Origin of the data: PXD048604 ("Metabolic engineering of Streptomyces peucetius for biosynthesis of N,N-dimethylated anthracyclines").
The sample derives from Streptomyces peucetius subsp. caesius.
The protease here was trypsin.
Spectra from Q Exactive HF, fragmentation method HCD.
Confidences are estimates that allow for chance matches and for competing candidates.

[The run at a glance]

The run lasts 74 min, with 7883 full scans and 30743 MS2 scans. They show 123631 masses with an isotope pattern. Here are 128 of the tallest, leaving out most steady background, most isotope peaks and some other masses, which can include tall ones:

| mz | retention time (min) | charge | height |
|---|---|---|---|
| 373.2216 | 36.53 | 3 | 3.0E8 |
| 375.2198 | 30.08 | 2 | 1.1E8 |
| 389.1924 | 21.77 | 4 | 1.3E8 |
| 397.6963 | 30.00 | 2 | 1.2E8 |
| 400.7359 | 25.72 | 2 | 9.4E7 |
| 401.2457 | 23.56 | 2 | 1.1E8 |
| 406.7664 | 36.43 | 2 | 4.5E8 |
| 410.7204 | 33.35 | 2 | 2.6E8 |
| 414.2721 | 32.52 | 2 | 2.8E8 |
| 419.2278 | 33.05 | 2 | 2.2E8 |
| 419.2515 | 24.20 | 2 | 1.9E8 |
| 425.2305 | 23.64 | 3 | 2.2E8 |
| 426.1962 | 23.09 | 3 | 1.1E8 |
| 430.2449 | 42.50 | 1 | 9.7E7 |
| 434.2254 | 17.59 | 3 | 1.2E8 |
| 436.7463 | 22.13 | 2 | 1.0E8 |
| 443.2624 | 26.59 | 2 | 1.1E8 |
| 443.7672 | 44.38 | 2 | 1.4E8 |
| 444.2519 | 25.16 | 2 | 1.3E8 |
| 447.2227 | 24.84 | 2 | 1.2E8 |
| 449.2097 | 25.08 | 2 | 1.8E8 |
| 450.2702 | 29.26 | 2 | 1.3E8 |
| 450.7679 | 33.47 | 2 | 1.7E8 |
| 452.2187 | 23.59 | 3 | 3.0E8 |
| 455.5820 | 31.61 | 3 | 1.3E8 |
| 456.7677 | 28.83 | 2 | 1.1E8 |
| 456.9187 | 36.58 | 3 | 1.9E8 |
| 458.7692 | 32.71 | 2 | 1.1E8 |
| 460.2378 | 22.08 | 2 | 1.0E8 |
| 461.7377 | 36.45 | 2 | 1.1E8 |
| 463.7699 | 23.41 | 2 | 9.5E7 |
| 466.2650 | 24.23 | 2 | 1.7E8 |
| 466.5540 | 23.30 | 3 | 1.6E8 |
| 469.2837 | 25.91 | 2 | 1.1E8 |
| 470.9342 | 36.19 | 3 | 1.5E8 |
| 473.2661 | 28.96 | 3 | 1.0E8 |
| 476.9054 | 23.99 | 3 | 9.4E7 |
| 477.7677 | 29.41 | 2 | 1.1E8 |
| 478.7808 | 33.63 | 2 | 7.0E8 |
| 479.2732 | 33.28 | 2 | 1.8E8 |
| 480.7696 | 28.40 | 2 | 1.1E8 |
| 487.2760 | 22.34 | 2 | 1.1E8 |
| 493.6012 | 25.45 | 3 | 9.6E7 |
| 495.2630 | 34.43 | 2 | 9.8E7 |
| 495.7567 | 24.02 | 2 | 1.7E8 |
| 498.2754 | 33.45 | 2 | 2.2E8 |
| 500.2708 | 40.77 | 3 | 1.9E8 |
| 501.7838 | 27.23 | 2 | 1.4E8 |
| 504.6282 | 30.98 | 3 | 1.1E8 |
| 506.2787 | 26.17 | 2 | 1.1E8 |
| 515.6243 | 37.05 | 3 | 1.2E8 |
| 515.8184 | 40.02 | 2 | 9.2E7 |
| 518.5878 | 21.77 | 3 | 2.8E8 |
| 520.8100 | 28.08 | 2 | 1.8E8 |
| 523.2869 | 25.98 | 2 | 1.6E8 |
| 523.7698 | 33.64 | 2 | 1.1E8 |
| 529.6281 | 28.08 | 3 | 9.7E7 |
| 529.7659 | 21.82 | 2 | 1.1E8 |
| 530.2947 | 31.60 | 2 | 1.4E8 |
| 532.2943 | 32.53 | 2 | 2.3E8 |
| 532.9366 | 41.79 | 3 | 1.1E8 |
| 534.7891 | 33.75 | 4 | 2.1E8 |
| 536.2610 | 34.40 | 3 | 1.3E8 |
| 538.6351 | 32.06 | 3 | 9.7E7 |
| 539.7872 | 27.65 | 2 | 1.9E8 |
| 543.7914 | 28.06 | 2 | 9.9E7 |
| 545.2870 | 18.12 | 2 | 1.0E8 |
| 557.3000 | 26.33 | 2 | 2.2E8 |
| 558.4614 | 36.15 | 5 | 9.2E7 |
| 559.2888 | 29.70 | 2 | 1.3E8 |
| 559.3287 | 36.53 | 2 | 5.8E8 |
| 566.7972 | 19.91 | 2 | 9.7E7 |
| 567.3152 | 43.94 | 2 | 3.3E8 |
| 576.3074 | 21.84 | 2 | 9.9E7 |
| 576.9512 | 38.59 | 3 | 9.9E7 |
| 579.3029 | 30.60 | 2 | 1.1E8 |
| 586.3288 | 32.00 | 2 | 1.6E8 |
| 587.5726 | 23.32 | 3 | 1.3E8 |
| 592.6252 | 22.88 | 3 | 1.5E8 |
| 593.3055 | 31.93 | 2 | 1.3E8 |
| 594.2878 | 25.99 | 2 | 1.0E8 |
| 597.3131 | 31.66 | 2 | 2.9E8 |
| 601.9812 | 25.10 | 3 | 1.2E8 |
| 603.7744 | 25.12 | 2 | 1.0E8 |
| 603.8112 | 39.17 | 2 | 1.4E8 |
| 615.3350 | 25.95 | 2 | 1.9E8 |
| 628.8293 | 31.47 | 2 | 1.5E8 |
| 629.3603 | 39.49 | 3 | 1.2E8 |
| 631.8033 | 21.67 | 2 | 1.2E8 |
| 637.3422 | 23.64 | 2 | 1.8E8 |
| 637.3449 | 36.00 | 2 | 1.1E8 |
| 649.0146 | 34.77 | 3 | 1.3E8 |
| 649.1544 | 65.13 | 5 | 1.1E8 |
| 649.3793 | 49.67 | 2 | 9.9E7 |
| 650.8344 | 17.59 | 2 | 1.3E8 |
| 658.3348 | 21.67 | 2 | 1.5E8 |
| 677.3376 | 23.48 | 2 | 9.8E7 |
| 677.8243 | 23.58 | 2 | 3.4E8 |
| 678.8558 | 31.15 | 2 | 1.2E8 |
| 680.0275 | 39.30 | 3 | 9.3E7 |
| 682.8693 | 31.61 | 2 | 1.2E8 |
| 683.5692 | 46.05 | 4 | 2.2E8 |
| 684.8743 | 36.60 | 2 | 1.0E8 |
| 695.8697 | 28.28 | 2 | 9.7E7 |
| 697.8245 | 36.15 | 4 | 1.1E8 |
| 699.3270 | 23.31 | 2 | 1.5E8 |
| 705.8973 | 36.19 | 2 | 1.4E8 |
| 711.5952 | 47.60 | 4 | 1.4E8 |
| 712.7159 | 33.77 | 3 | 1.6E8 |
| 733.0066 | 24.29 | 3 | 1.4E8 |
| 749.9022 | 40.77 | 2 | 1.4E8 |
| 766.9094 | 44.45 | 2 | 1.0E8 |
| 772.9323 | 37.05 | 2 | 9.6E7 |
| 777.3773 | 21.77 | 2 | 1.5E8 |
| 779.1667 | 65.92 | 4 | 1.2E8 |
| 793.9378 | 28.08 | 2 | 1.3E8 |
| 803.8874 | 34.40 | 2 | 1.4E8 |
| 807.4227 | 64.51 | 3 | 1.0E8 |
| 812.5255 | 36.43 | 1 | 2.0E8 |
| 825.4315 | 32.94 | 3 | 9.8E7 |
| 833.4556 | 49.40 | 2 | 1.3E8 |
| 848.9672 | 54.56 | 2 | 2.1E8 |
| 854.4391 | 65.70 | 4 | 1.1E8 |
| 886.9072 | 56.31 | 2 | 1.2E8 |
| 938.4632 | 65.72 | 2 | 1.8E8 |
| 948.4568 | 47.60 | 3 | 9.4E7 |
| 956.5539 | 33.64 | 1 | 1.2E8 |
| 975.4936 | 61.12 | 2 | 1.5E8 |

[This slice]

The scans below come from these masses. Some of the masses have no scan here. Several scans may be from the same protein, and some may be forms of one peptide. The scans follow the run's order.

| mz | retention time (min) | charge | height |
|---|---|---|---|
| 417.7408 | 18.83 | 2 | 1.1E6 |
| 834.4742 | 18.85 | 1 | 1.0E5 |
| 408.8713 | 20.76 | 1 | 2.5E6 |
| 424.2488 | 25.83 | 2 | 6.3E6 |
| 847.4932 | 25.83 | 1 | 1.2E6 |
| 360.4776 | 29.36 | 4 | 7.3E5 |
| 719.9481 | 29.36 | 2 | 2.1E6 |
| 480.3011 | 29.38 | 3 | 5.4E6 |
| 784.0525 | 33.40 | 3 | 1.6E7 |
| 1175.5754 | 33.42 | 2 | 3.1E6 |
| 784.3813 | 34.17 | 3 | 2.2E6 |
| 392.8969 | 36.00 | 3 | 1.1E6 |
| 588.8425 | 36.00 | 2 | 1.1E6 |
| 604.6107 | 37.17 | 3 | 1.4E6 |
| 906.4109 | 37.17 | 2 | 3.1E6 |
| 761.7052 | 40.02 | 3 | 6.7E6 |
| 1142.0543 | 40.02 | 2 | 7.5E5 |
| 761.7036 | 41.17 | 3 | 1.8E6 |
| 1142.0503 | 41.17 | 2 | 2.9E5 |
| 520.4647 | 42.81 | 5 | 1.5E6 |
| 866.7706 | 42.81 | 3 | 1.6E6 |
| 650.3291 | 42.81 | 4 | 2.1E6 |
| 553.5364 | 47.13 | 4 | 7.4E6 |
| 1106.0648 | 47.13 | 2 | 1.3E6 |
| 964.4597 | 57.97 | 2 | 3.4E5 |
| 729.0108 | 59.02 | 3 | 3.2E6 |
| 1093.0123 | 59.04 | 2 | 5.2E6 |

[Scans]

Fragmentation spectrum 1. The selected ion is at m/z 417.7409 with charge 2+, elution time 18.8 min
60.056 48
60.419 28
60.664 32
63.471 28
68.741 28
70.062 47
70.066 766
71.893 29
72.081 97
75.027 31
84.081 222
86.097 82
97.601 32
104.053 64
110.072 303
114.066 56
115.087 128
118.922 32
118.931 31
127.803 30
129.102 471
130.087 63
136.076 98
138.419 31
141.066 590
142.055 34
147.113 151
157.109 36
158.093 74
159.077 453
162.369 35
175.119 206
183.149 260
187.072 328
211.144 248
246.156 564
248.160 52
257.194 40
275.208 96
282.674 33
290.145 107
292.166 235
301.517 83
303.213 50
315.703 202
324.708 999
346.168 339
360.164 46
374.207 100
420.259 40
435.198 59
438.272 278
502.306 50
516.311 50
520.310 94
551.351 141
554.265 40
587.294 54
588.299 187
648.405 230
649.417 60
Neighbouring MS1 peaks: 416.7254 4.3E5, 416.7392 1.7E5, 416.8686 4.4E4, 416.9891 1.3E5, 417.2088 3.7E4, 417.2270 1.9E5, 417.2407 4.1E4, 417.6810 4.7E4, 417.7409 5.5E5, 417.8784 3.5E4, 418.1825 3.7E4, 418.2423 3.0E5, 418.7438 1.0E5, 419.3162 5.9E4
Peptide call: ADPLYKK
Match confidence: 0.98
Peak labels: P immonium = 70.066, K-NH3 immonium = 84.081, L/I immonium = 86.097, y1-H2O = 129.102, y1-NH3 = 130.087, Y immonium = 136.076, y1 = 147.113, a2 = 159.077, b2 = 187.072, y2 = 275.208, y5++ = 324.708, int. PLY = 374.207, y3-H2O = 420.259, y3 = 438.272, int. PLYK = 502.306, y4 = 551.351, y5 = 648.405

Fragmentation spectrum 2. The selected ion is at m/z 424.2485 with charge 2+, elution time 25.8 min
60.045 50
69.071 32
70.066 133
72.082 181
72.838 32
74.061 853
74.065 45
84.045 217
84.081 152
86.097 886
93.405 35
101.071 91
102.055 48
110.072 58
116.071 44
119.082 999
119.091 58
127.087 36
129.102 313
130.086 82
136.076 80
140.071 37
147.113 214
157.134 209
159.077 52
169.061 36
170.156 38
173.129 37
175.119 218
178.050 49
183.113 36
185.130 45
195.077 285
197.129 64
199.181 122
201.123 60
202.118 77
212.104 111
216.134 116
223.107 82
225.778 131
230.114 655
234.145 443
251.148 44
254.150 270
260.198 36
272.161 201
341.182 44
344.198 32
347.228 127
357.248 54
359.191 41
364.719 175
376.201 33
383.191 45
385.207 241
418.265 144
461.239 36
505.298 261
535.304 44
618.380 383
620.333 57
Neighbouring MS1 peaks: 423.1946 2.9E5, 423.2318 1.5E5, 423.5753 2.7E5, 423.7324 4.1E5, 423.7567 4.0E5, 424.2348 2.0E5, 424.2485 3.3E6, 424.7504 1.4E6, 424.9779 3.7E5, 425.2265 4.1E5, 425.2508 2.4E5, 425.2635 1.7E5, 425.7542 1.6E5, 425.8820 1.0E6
Peptide call: TQLSALSK
Match confidence: 0.99
Peak labels: S immonium = 60.045, a1 = 74.061, Q-NH3 immonium = 84.045, K-NH3 immonium = 84.081, L/I immonium = 86.097, Q immonium = 101.071, y1-H2O = 129.102, y1-NH3 = 130.086, y1 = 147.113, int. AL-CO = 157.134, int. SA = 159.077, int. AL = 185.130, y4-NH3++ = 201.123, a2 = 202.118, b2-H2O = 212.104, y2-H2O = 216.134, b2 = 230.114, y2 = 234.145, int. LSA-H2O = 254.150, int. LSA = 272.161, y3 = 347.228, int. SALS = 359.191, y7-H2O++ = 364.719, y4 = 418.265, y5 = 505.298, y6 = 618.380

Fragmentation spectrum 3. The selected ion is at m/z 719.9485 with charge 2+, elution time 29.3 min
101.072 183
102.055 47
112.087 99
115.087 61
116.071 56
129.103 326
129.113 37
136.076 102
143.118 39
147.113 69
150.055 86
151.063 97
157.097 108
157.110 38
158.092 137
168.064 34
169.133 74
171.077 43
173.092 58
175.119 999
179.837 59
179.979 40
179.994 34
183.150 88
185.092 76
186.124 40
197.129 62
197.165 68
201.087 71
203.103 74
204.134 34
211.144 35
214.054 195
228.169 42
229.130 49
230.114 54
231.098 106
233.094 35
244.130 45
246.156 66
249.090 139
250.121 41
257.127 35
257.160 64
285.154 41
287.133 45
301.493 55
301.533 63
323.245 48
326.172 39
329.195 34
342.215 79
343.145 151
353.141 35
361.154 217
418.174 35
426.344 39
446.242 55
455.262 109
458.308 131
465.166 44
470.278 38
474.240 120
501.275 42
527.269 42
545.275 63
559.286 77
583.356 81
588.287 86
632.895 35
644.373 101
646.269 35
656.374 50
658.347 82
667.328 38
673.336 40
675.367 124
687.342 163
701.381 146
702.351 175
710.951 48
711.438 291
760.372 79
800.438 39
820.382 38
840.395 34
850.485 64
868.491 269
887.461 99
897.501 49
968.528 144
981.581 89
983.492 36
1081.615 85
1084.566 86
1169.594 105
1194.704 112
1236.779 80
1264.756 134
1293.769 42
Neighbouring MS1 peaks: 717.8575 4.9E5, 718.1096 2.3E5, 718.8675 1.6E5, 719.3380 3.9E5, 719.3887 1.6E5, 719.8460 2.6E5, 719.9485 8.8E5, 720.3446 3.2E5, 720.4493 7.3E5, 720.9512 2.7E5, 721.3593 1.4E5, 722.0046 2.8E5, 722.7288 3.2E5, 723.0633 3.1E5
Peptide call: KVLIANRGEIAVR
Match confidence: 0.90
Source protein: biotin carboxylase (OGH68_23045, A0ABY6IAS3)
Peak labels: E immonium = 102.055, R-NH3 immonium = 112.087, R immonium = 129.113, y1-H2O = 157.110, y1-NH3 = 158.092, y1 = 175.119, b2-NH3 = 211.144, b2 = 228.169, y2-NH3 = 257.160, b3-H2O = 323.245, y4 = 458.308, b11++ = 583.356, b12++ = 632.895, y6 = 644.373, parent-H2O++ = 710.951, parent-NH3++ = 711.438, y8-NH3 = 897.501, y9-NH3 = 968.528, b9 = 981.581, y10-NH3 = 1081.615, y11-NH3 = 1194.704, a12 = 1236.779, b12 = 1264.756, y12-NH3 = 1293.769

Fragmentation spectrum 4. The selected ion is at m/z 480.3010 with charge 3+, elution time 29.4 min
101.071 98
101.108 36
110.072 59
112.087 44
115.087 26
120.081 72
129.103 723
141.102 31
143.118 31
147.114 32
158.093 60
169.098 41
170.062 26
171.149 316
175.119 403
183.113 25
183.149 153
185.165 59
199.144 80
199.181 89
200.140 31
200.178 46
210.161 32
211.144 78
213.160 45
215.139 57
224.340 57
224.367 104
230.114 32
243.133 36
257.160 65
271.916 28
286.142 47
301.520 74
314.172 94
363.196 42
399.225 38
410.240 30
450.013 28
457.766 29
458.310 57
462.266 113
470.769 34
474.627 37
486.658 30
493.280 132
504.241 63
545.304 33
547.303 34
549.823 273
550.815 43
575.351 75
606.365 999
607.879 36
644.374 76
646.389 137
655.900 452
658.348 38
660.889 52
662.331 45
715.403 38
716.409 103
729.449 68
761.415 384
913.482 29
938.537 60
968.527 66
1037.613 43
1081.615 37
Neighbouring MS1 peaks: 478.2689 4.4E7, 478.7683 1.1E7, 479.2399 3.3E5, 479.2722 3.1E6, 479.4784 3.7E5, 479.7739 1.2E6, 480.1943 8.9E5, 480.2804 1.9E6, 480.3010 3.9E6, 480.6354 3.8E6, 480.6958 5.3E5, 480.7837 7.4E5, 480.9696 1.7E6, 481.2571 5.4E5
Same neutral mass as scan 3, in a different charge state and at about the same time. Shared peaks include that scan's y1, y4 and y6.
Peptide call: KVLIANRGEIAVR
Match confidence: 0.99
Source protein: biotin carboxylase (OGH68_23045, A0ABY6IAS3)
Peak labels: a1 = 101.108, R-NH3 immonium = 112.087, y1-NH3 = 158.093, y1 = 175.119, int. VL-CO = 185.165, a2 = 200.178, b2-H2O = 210.161, b2-NH3 = 211.144, int. VL = 213.160, int. EI-CO = 215.139, int. EI = 243.133, y2-NH3 = 257.160, int. EIA = 314.172, y8++ = 457.766, y4 = 458.310, parent-NH3+++ = 474.627, y9++ = 493.280, y10++ = 549.823, y11++ = 606.365, y6 = 644.374, y12++ = 655.900, y9-NH3 = 968.527, y10-NH3 = 1081.615

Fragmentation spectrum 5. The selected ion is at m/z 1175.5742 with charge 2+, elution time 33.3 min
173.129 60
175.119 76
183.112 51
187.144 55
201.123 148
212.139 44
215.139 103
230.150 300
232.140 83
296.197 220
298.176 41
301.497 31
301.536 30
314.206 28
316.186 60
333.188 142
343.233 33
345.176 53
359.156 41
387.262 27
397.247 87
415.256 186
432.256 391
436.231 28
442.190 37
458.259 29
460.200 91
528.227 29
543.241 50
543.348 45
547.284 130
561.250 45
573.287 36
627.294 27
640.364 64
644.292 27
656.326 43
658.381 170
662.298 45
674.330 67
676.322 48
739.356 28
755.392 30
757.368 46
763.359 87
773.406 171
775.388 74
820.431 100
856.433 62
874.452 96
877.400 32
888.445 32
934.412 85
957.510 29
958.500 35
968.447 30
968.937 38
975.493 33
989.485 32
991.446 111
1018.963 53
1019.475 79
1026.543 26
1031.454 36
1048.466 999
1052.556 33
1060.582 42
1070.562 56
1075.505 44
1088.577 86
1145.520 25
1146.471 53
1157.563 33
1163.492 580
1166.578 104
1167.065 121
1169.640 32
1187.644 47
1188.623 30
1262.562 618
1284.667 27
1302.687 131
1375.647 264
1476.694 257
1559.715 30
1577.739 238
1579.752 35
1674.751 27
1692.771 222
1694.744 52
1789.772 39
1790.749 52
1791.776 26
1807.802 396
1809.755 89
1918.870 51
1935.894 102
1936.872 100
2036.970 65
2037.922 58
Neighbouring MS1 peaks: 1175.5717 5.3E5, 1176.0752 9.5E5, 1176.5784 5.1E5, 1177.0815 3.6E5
Peptide call: VTITKDDTTIVDGGGNSEDVTGR
Match confidence: 0.99
Peak labels: a2 = 173.129, y1 = 175.119, b2-H2O = 183.112, int. TI-CO = 187.144, b2 = 201.123, int. TK-H2O = 212.139, int. TI = 215.139, int. TK = 230.150, y2 = 232.140, b3-H2O = 296.197, int. TIT-H2O = 298.176, b3 = 314.206, int. TIT = 316.186, y3 = 333.188, int. ITK = 343.233, int. TKD = 345.176, int. KDD = 359.156, a4 = 387.262, b4-H2O = 397.247, b4 = 415.256, y4 = 432.256, int. ITKD = 458.259, int. TKDD = 460.200, b5 = 543.348, y5 = 547.284, b6-H2O = 640.364, b6 = 658.381, y6 = 676.322, b7-H2O = 755.392, y7 = 763.359, b7 = 773.406, b8-H2O = 856.433, b8 = 874.452, y8 = 877.400, y9 = 934.412, y19++ = 968.447, b9 = 975.493, y10 = 991.446, y20++ = 1018.963, y11-NH3 = 1031.454, y11 = 1048.466, a10 = 1060.582, b10-H2O = 1070.562, y21++ = 1075.505, b10 = 1088.577, y12-NH3 = 1146.471, y12 = 1163.492, parent-H2O++ = 1166.578, parent-NH3++ = 1167.065, b11-H2O = 1169.640, b11 = 1187.644, y13 = 1262.562, b12-H2O = 1284.667, b12 = 1302.687, y14 = 1375.647, y15 = 1476.694, y16-H2O = 1559.715, y16 = 1577.739, y17-H2O = 1674.751, y17 = 1692.771, y18-H2O = 1789.772, y18-NH3 = 1790.749, y18 = 1807.802, b19 = 1918.870, y19 = 1935.894

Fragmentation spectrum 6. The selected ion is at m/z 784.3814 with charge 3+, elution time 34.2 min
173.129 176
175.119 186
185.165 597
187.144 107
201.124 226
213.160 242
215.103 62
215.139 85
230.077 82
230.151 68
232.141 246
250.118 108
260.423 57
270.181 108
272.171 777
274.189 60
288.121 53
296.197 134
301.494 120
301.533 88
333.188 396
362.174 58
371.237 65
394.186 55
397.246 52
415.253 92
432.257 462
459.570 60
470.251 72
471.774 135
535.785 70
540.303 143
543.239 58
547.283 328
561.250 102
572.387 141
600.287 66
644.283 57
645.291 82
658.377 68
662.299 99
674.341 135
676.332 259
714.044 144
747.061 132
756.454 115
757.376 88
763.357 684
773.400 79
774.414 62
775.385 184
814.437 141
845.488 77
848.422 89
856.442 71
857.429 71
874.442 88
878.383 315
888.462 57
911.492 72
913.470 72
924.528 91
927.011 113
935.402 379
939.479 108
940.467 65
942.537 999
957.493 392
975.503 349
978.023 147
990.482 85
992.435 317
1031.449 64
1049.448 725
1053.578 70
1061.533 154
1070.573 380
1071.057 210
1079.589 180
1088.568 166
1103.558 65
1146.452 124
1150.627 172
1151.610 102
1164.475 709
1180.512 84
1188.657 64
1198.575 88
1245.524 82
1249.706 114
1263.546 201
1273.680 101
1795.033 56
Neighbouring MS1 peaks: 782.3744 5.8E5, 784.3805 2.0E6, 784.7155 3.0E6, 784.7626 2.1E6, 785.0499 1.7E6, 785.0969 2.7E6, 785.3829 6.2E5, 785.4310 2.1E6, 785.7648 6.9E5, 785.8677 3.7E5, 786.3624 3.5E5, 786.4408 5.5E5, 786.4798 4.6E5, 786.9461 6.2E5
Relative to scan 5, the neutral mass is about 0.99 Da heavier. Shared peaks include scan 5's b10, y1, y2, y3, y4, y5, y6 and y7. Shifted by that mass: that scan's y8 to 878.383, y9 to 935.402, y10 to 992.435, y11 to 1049.448, y12 to 1164.475.
Peptide call: VTITKDDTTIVDGGGN[Deamidated]SEDVTGR
Match confidence: 0.99
Peak labels: a2 = 173.129, y1 = 175.119, int. IV-CO = 185.165, int. TI-CO = 187.144, b2 = 201.124, int. IV = 213.160, int. VD = 215.103, int. TI = 215.139, int. DGG = 230.077, int. TK = 230.151, y2 = 232.141, b3-H2O = 296.197, y3 = 333.188, b4-H2O = 397.246, b4 = 415.253, y4 = 432.257, b10-H2O++ = 535.785, y5 = 547.283, b6 = 658.377, y6 = 676.332, y7 = 763.357, b7 = 773.400, b8-H2O = 856.442, b8-NH3 = 857.429, b8 = 874.442, y8 = 878.383, y9 = 935.402, b9-H2O = 957.493, b9 = 975.503, y10 = 992.435, y11-H2O = 1031.449, y11 = 1049.448, b10-H2O = 1070.573, b10 = 1088.568, y12-H2O = 1146.452, y12 = 1164.475, y13-H2O = 1245.524, y13 = 1263.546

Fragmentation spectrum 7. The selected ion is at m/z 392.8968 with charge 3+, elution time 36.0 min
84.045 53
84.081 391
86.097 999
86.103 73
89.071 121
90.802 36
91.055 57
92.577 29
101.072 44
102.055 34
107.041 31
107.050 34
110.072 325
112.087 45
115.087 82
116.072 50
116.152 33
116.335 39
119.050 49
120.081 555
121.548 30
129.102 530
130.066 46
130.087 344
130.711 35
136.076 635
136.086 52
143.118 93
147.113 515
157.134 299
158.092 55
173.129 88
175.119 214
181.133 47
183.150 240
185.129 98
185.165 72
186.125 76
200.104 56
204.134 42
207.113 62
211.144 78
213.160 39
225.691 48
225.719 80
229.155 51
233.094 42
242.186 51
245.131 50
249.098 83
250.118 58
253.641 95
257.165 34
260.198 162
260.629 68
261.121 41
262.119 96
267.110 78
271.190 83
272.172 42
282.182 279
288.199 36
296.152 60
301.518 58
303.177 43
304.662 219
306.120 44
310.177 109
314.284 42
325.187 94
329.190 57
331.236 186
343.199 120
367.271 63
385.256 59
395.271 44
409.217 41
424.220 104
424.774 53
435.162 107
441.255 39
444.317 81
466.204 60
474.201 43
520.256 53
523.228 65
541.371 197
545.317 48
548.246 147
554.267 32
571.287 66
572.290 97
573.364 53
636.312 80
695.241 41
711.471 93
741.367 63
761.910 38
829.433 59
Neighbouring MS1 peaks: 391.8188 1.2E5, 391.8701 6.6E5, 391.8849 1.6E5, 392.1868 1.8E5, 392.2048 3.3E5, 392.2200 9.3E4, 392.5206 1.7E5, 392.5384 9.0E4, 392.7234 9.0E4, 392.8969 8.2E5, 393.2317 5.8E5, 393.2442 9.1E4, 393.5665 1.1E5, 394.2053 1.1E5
Peptide call: AQEHGLPIAIK
Match confidence: 0.99
Source protein: biotin carboxylase (OGH68_23045, A0ABY6IAS3)
Peak labels: E-H2O immonium = 84.045, K-NH3 immonium = 84.081, L/I immonium = 86.097, Q immonium = 101.072, E immonium = 102.055, H immonium = 110.072, y1-H2O = 129.102, y1-NH3 = 130.087, y1 = 147.113, b2 = 200.104, y2-H2O = 242.186, y2 = 260.198, b5++ = 262.119, y5++ = 271.190, int. PIA = 282.182, y3 = 331.236, y8++ = 424.774, y4 = 444.317, b4 = 466.204, b5 = 523.228, y5 = 541.371, b6 = 636.312, y7 = 711.471, b8-NH3 = 829.433

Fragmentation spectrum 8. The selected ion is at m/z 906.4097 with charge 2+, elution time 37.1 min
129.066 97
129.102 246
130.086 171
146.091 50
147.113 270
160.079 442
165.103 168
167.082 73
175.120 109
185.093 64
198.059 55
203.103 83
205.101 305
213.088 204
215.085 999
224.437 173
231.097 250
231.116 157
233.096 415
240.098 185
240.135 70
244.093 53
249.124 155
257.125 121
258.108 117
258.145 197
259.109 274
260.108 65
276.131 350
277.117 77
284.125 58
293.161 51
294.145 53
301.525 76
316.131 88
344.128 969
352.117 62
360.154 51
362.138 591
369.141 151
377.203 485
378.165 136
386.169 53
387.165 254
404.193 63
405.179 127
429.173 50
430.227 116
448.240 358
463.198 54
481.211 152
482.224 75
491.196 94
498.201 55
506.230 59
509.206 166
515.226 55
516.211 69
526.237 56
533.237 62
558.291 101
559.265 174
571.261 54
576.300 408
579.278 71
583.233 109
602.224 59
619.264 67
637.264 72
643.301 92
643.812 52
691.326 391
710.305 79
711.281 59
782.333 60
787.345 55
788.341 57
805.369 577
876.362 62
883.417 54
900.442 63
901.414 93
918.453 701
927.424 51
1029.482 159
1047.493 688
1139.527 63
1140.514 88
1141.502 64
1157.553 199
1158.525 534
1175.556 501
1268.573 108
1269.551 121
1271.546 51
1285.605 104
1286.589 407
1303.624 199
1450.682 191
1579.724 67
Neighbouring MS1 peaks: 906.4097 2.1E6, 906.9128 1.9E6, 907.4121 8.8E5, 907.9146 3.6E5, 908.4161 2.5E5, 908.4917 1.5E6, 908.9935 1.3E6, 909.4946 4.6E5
Peptide call: MTEFQQELNDQATEK
Match confidence: 0.99
Peak labels: y1-H2O = 129.102, y1-NH3 = 130.086, y1 = 147.113, int. TE-CO = 203.103, a2 = 205.101, int. TE-H2O = 213.088, b2-H2O = 215.085, int. TE = 231.097, b2 = 233.096, int. QE-H2O = 240.098, int. DQ = 244.093, int. EF-CO = 249.124, int. QQ = 257.125, int. QE = 258.108, y2-H2O = 258.145, int. EF-H2O = 259.109, int. EF = 277.117, b3-H2O = 344.128, int. TEF-H2O = 360.154, b3 = 362.138, y3 = 377.203, int. TEF = 378.165, int. QQE = 386.169, int. EFQ-H2O = 387.165, int. FQQ = 404.193, int. EFQ = 405.179, int. NDQA = 429.173, y4-H2O = 430.227, y4 = 448.240, a4 = 481.211, b4-H2O = 491.196, b4 = 509.206, int. EFQQ = 533.237, y5-H2O = 558.291, y5 = 576.300, y10-H2O++ = 579.278, b5 = 637.264, y11-H2O++ = 643.301, y6 = 691.326, y7-NH3 = 788.341, y7 = 805.369, b7-H2O = 876.362, y8-H2O = 900.442, y8 = 918.453, y9-H2O = 1029.482, y9 = 1047.493, y10-H2O = 1157.553, y10-NH3 = 1158.525, y10 = 1175.556, y11-H2O = 1285.605, y11-NH3 = 1286.589, y11 = 1303.624, y12 = 1450.682, y13 = 1579.724

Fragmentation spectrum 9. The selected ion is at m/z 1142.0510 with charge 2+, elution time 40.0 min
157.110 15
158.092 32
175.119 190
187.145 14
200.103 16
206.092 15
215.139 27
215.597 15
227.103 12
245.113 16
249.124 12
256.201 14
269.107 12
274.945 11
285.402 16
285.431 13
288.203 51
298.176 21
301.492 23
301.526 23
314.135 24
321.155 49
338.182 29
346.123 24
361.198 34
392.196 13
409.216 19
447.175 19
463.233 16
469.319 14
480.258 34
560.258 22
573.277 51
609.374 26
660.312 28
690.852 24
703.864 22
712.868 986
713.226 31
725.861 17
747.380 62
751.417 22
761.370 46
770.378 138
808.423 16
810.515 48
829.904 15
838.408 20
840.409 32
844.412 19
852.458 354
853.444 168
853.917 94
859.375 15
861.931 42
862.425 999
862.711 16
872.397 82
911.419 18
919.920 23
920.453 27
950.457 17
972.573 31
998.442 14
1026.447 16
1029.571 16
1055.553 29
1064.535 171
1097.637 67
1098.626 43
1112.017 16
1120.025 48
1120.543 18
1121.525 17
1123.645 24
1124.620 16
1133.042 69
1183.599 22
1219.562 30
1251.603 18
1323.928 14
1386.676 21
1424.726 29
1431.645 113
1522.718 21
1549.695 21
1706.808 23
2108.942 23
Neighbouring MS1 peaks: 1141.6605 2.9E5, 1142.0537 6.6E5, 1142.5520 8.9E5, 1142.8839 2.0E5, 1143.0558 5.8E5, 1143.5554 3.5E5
Peptide call: ITTEDPSN[Deamidated]GFRPDTGTIAAYR
Match confidence: 0.99
Peak labels: y1-H2O = 157.110, y1-NH3 = 158.092, y1 = 175.119, a2 = 187.145, b2 = 215.139, b3-H2O = 298.176, int. PDT = 314.135, y2-NH3 = 321.155, y2 = 338.182, int. TED = 346.123, int. GFR = 361.198, y3-NH3 = 392.196, y3 = 409.216, int. TTED = 447.175, y4-NH3 = 463.233, y4 = 480.258, b5 = 560.258, int. PSN[Deamidated]GFR = 660.312, y13-H2O++ = 703.864, y13++ = 712.868, y7 = 751.417, y14-H2O++ = 761.370, y14++ = 770.378, y8 = 852.458, y16-NH3++ = 853.917, b8 = 859.375, y16++ = 862.425, y17-NH3++ = 911.419, y17++ = 919.920, y9-NH3 = 950.457, y10 = 1064.535, parent-H2O++ = 1133.042, b11 = 1219.562, y13 = 1424.726, b13 = 1431.645, y14-NH3 = 1522.718, y16-NH3 = 1706.808, b20 = 2108.942

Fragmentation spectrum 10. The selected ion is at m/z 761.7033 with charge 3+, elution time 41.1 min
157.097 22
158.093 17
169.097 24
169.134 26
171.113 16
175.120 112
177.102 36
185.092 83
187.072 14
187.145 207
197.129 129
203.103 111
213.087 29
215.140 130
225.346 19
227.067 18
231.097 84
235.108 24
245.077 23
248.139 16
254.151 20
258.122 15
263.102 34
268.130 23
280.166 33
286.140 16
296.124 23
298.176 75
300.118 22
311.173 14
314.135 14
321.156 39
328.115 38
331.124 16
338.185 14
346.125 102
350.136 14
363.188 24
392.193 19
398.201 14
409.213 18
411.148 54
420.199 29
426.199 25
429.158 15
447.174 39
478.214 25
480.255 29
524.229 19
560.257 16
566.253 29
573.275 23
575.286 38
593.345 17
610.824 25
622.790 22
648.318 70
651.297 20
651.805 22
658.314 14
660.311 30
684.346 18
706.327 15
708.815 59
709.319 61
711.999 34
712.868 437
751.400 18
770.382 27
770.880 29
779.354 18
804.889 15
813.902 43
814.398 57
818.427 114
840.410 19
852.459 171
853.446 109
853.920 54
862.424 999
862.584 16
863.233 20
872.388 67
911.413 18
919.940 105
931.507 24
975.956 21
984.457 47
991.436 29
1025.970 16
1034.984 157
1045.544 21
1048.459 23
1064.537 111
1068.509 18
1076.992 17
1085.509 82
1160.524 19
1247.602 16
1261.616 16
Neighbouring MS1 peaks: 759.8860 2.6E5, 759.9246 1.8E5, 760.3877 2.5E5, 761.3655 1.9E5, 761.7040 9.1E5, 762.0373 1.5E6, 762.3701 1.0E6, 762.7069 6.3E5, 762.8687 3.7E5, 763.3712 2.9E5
Same neutral mass as scan 9, at another charge. The peaks in common include scan 9's y2, y4, y8, y10, y13++, y14++, y16++ and y17++.
Peptide call: ITTEDPSN[Deamidated]GFRPDTGTIAAYR
Match confidence: 0.99
Peak labels: int. PS-CO = 157.097, y1-NH3 = 158.093, y1 = 175.120, int. PS = 185.092, a2 = 187.145, b2-H2O = 197.129, int. TT = 203.103, int. DP = 213.087, b2 = 215.140, int. ED-H2O = 227.067, int. TE = 231.097, int. AY = 235.108, int. ED = 245.077, int. PDT-H2O = 296.124, b3-H2O = 298.176, int. DPS = 300.118, int. PDT = 314.135, y2-NH3 = 321.156, int. TED-H2O = 328.115, y2 = 338.185, int. TED = 346.125, y3-NH3 = 392.193, int. TTED = 447.174, y4 = 480.255, b5 = 560.257, y5 = 593.345, y11++ = 610.824, int. PSN[Deamidated]GFR = 660.311, y13++ = 712.868, y14++ = 770.382, y14++ iso1 = 770.880, y15-H2O++ = 804.889, y15++ = 813.902, y15++ iso1 = 814.398, y8 = 852.459, y16-NH3++ = 853.920, y16++ = 862.424, y17++ = 919.940, y18-NH3++ = 975.956, y18++ = 984.457, y19-H2O++ = 1025.970, y19++ = 1034.984, y10 = 1064.537, y20-NH3++ = 1076.992, y20++ = 1085.509

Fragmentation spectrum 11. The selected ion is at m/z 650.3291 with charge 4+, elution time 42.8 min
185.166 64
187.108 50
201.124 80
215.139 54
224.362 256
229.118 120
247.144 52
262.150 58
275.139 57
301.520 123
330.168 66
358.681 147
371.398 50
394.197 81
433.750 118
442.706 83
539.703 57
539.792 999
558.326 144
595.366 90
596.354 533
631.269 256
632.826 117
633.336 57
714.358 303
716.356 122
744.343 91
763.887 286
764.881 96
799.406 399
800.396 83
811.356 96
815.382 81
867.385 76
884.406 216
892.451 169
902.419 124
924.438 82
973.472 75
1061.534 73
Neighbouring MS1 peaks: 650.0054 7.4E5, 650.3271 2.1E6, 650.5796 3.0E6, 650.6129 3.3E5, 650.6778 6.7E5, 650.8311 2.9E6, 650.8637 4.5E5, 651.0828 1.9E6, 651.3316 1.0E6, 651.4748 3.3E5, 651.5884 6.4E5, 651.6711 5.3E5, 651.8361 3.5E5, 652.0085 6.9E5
Peptide call: AC[Carbamidomethyl]RDAGIASVAVYADPDRDALHVR
Match confidence: 0.90
Source protein: biotin carboxylase (OGH68_23045, A0ABY6IAS3)
Peak labels: int. SV = 187.108, y7++ = 433.750, b9-H2O++ = 442.706, y9++ = 539.792, y5 = 595.366, b6 = 631.269, y11++ = 632.826, y12++ = 714.358, b7 = 744.343, y13++ = 763.887, y14++ = 799.406, b8 = 815.382, b9-H2O = 884.406, y16++ = 892.451, b9 = 902.419, y9-NH3 = 1061.534

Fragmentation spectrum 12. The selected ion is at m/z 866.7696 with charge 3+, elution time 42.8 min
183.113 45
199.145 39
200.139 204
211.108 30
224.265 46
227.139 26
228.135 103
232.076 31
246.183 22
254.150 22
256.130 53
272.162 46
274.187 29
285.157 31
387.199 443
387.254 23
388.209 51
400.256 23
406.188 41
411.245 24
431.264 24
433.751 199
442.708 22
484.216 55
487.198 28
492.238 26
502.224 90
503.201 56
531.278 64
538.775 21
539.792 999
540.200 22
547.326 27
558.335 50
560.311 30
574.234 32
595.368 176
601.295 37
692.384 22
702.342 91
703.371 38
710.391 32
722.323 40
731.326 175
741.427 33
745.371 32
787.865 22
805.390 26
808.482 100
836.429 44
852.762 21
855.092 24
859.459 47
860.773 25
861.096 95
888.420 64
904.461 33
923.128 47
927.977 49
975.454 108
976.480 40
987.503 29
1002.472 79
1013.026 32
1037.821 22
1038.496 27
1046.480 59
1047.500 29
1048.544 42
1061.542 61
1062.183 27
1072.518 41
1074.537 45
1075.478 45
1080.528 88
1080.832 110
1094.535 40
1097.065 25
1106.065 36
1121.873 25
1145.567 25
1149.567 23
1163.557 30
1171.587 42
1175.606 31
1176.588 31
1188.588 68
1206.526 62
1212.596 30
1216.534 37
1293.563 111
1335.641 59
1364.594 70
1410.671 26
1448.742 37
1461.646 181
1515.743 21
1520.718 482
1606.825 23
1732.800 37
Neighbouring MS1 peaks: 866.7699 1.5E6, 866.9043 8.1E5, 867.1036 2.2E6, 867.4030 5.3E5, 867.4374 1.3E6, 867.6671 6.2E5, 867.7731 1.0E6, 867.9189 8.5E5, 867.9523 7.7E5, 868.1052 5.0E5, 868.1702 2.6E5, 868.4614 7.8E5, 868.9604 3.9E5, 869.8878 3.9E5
The same neutral mass as scan 11, in a different charge state and at about the same time. The peaks in common include scan 11's y5, y7++ and y9++.
Peptide call: AC[Carbamidomethyl]RDAGIASVAVYADPDRDALHVR
Match confidence: 0.99
Source protein: biotin carboxylase (OGH68_23045, A0ABY6IAS3)
Peak labels: b2 = 232.076, y4-NH3++ = 254.150, int. IAS = 272.162, y2 = 274.187, y3 = 411.245, y7++ = 433.751, b9-H2O++ = 442.708, int. DPDR = 484.216, b10-H2O++ = 492.238, b4 = 503.201, y9-NH3++ = 531.278, y9++ = 539.792, b5 = 574.234, y5 = 595.368, y6-H2O = 692.384, y6 = 710.391, parent-H2O+++ = 860.773, parent-NH3+++ = 861.096, y17++ = 927.977, b19++ = 1002.472, y19++ = 1013.026, y20++ = 1048.544, y9-NH3 = 1061.542, b11 = 1072.518, b21++ = 1094.535, y21-H2O++ = 1097.065, y21++ = 1106.065, b12 = 1171.587, y10-H2O = 1175.606, y10-NH3 = 1176.588, b23++ = 1212.596, y12-NH3 = 1410.671, b15 = 1520.718, b17 = 1732.800

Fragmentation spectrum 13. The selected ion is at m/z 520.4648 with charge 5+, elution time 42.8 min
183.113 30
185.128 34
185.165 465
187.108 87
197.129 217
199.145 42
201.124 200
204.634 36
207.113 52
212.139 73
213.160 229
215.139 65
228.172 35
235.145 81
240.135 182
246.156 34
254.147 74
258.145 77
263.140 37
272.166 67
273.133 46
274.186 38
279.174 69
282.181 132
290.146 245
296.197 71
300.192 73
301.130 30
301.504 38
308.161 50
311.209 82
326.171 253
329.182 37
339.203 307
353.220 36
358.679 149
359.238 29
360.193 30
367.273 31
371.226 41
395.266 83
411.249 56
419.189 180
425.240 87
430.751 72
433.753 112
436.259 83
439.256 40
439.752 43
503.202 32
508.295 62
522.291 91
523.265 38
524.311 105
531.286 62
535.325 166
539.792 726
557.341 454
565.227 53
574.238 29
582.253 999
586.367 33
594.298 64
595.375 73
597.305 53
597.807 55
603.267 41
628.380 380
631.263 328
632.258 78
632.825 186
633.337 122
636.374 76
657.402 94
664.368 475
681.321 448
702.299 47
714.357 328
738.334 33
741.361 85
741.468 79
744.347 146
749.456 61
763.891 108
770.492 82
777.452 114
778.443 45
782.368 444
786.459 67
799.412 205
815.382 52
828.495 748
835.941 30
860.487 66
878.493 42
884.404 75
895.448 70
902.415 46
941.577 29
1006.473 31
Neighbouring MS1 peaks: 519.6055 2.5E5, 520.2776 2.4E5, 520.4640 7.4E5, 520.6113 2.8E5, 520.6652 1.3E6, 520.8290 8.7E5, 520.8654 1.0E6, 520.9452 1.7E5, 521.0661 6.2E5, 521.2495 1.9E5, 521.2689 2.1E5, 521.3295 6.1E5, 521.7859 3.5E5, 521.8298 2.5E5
The same neutral mass as scan 11, at another charge and at about the same time. The peaks in common include scan 11's b9, y5, y7++, y9++, y11++, y12++, y13++ and y14++.
Peptide call: AC[Carbamidomethyl]RDAGIASVAVYADPDRDALHVR
Match confidence: 0.99
Source protein: biotin carboxylase (OGH68_23045, A0ABY6IAS3)
Peak labels: int. ASV-H2O = 240.135, int. ASV = 258.145, y2 = 274.186, int. GIAS = 329.182, y9+++ = 360.193, int. IASV = 371.226, y3 = 411.249, y7-NH3++ = 425.240, y7++ = 433.753, b4 = 503.202, y9++ = 539.792, b5 = 574.238, y5 = 595.375, y10++ = 597.305, y10++ iso1 = 597.807, a6 = 603.267, b6 = 631.263, y11++ = 632.825, y12++ = 714.357, b7 = 744.347, y13++ = 763.891, y14++ = 799.412, b8 = 815.382, b9-H2O = 884.404, b9 = 902.415
Probable second peptide in the scan: VLSIAPTIAR, charge 2, m/z 520.83; its peaks: b2 = 213.160, y2 = 246.156, b3 = 300.192, y3 = 359.238, y5 = 557.341, y6 = 628.380, y7 = 741.468, y8 = 828.495, y9 = 941.577

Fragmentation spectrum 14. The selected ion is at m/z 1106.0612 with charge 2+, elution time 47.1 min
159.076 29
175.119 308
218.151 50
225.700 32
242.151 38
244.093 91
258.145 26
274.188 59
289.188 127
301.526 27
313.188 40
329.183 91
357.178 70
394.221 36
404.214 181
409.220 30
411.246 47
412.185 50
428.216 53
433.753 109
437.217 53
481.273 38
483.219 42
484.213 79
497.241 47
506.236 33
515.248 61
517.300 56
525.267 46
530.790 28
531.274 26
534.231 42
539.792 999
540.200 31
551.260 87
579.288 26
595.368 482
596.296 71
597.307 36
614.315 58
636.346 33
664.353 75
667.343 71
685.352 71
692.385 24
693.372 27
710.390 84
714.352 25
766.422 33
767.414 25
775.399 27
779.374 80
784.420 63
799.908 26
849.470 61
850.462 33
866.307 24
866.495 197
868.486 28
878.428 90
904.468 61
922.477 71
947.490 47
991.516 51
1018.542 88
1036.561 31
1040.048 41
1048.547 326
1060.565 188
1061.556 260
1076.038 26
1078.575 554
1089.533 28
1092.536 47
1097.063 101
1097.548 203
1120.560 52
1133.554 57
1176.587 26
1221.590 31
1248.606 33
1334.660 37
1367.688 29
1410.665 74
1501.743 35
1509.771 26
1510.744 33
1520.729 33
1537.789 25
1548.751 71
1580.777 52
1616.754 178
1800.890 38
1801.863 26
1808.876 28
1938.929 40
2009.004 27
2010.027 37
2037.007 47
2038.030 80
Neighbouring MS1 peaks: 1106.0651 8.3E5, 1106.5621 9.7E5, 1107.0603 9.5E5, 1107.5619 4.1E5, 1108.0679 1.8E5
Relative to scan 12, the neutral mass is about 387.18 Da lighter. Shared peaks include that scan's y2, y3, y5, y6 and y20++. Moved by the same mass: scan 12's b11 to 685.352 (b8 here), b12 to 784.420 (b9 here), b15 to 1133.554 (b12 here).
Peptide call: DAGIASVAVYADPDRDALHVR
Match confidence: 0.99
Source protein: biotin carboxylase (OGH68_23045, A0ABY6IAS3)
Peak labels: a2 = 159.076, y1 = 175.119, int. AGI = 242.151, b3 = 244.093, int. ASV = 258.145, y2 = 274.188, int. AGIA = 313.188, a4 = 329.183, b4 = 357.178, y3-NH3 = 394.221, y3 = 411.246, b5 = 428.216, int. DALH = 437.217, int. DPDR = 484.213, b6-H2O = 497.241, b6 = 515.248, y5 = 595.368, y10++ = 597.307, b7 = 614.315, b8-H2O = 667.343, b8 = 685.352, y6-H2O = 692.385, y6-NH3 = 693.372, y6 = 710.390, y12++ = 714.352, b9 = 784.420, y7-NH3 = 849.470, y7 = 866.495, b10 = 947.490, y20-NH3++ = 1040.048, y20++ = 1048.547, y9-H2O = 1060.565, y9-NH3 = 1061.556, y9 = 1078.575, parent-H2O++ = 1097.063, parent-NH3++ = 1097.548, b12 = 1133.554, y10-NH3 = 1176.587, y12-NH3 = 1410.665, b15 = 1501.743, y14-NH3 = 1580.777, b16 = 1616.754, b18 = 1800.890, a20 = 2009.004, b20 = 2037.007

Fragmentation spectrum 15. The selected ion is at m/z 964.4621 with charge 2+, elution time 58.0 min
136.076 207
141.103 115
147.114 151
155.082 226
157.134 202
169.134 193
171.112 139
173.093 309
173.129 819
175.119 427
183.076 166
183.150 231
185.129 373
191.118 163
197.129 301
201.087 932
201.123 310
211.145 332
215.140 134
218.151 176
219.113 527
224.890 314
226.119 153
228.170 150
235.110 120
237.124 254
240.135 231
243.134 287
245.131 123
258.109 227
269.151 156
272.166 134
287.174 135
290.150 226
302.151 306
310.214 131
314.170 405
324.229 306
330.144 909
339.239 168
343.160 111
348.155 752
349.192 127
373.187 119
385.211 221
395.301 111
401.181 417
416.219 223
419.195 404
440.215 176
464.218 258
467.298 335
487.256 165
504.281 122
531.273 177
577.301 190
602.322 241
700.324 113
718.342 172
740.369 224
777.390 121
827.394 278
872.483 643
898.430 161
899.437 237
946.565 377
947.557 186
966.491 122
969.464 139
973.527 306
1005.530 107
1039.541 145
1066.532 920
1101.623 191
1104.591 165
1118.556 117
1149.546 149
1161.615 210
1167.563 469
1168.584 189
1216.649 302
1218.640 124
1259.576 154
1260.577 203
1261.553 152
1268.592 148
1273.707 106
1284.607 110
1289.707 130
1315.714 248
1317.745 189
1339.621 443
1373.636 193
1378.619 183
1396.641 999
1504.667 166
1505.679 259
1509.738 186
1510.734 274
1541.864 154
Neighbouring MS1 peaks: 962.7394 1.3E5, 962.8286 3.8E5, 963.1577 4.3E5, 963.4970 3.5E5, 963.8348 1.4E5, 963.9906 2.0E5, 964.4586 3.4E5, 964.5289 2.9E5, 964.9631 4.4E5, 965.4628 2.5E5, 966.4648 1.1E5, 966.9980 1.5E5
Peptide call: EAFALGGDTPAASYLDMAK
Match confidence: 0.99
Source protein: biotin carboxylase (OGH68_23045, A0ABY6IAS3)
Peak labels: Y immonium = 136.076, y1 = 147.114, a2 = 173.093, b2-H2O = 183.076, b2 = 201.087, y2-NH3 = 201.123, y2 = 218.151, int. PAA = 240.135, int. AFA = 290.150, b3-H2O = 330.144, int. LGGD = 343.160, b3 = 348.155, y3 = 349.192, b4-H2O = 401.181, b4 = 419.195, y4 = 464.218, y5 = 577.301, y6 = 740.369, y7 = 827.394, y8 = 898.430, y9 = 969.464, y10 = 1066.532, y11-H2O = 1149.546, y11 = 1167.563, y13 = 1339.621, y14-H2O = 1378.619, y14 = 1396.641, y15 = 1509.738, y15 iso1 = 1510.734

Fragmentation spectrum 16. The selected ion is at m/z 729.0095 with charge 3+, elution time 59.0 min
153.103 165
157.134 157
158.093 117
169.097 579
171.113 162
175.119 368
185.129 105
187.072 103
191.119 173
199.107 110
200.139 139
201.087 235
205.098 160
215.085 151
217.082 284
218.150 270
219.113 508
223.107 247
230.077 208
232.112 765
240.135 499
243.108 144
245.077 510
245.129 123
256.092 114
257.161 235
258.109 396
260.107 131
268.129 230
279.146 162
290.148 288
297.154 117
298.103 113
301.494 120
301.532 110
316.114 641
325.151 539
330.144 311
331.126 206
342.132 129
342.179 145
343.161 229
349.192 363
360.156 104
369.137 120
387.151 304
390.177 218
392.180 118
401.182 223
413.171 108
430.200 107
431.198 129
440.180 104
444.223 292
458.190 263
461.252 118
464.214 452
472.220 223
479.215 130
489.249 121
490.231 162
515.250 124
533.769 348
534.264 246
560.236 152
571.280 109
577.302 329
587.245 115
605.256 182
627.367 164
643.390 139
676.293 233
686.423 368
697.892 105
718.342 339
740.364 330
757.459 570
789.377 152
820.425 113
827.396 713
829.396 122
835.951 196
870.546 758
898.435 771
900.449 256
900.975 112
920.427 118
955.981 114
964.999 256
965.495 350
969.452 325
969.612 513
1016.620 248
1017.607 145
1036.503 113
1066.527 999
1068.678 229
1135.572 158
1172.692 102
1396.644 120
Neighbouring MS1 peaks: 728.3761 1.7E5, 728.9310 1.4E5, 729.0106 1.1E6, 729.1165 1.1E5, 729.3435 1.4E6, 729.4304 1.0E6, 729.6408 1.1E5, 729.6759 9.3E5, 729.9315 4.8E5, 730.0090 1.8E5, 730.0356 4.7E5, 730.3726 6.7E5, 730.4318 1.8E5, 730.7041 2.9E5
Against scan 15, the neutral mass is about 257.10 Da heavier. The peaks in common include scan 15's y3, y4, y5, y6, y7, y8, y10 and y14. Shifted by that mass: scan 15's b2 to 458.190 (b5 here), b3 to 605.256 (b6 here), b4 to 676.293 (b7 here).
Peptide call: AADEAFALGGDTPAASYLDMAK
Match confidence: 0.99
Source protein: biotin carboxylase (OGH68_23045, A0ABY6IAS3)
Peak labels: y2-H2O = 200.139, y2 = 218.150, int. GGD = 230.077, int. PAA = 240.135, b3 = 258.109, int. AFA = 290.148, int. ADE-H2O = 298.103, int. ADE = 316.114, int. GGDT = 331.126, int. LGGD = 343.161, y3 = 349.192, b4-H2O = 369.137, b4 = 387.151, int. YLD = 392.180, int. LDMA = 431.198, b5-H2O = 440.180, b5 = 458.190, y4 = 464.214, int. SYLD = 479.215, int. PAASY = 490.231, y10++ = 533.769, y5 = 577.302, b6-H2O = 587.245, b6 = 605.256, b7 = 676.293, y6 = 740.364, b8 = 789.377, y7 = 827.396, y8 = 898.435, y10 = 1066.527, y14 = 1396.644
Probable second peptide in the scan: FGGQVVLAGEILVR, charge 2, m/z 729.43; its peaks: y1 = 175.119, b2 = 205.098, b4 = 390.177, b5 = 489.249, y6 = 686.423, y7 = 757.459, y8 = 870.546, y9 = 969.612, y10 = 1068.678

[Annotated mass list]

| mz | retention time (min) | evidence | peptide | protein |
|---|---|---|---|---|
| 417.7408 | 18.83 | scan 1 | ADPLYKK | - |
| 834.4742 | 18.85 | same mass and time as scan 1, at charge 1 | ADPLYKK | - |
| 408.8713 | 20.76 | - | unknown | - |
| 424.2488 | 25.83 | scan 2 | TQLSALSK | - |
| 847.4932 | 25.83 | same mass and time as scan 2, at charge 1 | TQLSALSK | - |
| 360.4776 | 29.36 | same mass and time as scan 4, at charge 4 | KVLIANRGEIAVR | biotin carboxylase (A0ABY6IAS3) |
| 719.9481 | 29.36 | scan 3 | KVLIANRGEIAVR | biotin carboxylase (A0ABY6IAS3) |
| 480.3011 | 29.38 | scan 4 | KVLIANRGEIAVR | biotin carboxylase (A0ABY6IAS3) |
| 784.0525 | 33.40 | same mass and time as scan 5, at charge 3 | VTITKDDTTIVDGGGNSEDVTGR | - |
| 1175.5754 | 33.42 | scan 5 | VTITKDDTTIVDGGGNSEDVTGR | - |
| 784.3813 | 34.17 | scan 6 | VTITKDDTTIVDGGGN[Deamidated]SEDVTGR | - |
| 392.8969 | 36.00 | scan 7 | AQEHGLPIAIK | biotin carboxylase (A0ABY6IAS3) |
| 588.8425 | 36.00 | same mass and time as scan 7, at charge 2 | AQEHGLPIAIK | biotin carboxylase (A0ABY6IAS3) |
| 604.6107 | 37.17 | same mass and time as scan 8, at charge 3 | MTEFQQELNDQATEK | - |
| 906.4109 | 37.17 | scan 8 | MTEFQQELNDQATEK | - |
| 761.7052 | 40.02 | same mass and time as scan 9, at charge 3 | ITTEDPSN[Deamidated]GFRPDTGTIAAYR | - |
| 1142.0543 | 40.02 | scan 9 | ITTEDPSN[Deamidated]GFRPDTGTIAAYR | - |
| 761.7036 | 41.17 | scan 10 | ITTEDPSN[Deamidated]GFRPDTGTIAAYR | - |
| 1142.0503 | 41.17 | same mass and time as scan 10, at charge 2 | ITTEDPSN[Deamidated]GFRPDTGTIAAYR | - |
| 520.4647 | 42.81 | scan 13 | AC[Carbamidomethyl]RDAGIASVAVYADPDRDALHVR | biotin carboxylase (A0ABY6IAS3) |
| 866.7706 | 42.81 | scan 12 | AC[Carbamidomethyl]RDAGIASVAVYADPDRDALHVR | biotin carboxylase (A0ABY6IAS3) |
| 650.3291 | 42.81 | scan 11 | AC[Carbamidomethyl]RDAGIASVAVYADPDRDALHVR | biotin carboxylase (A0ABY6IAS3) |
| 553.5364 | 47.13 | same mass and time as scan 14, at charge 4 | DAGIASVAVYADPDRDALHVR | biotin carboxylase (A0ABY6IAS3) |
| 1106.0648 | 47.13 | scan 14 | DAGIASVAVYADPDRDALHVR | biotin carboxylase (A0ABY6IAS3) |
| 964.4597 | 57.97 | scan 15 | EAFALGGDTPAASYLDMAK | biotin carboxylase (A0ABY6IAS3) |
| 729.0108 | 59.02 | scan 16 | AADEAFALGGDTPAASYLDMAK | biotin carboxylase (A0ABY6IAS3) |
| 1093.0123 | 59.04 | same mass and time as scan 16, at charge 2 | AADEAFALGGDTPAASYLDMAK | biotin carboxylase (A0ABY6IAS3) |

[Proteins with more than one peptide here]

- Scans 3, 4, 7, 11, 12, 13, 14, 15 and 16: 6 peptides of biotin carboxylase (OGH68_23045, A0ABY6IAS3). These scans cover residues 3-15, 19-64 and 147-157 of its 583 residues.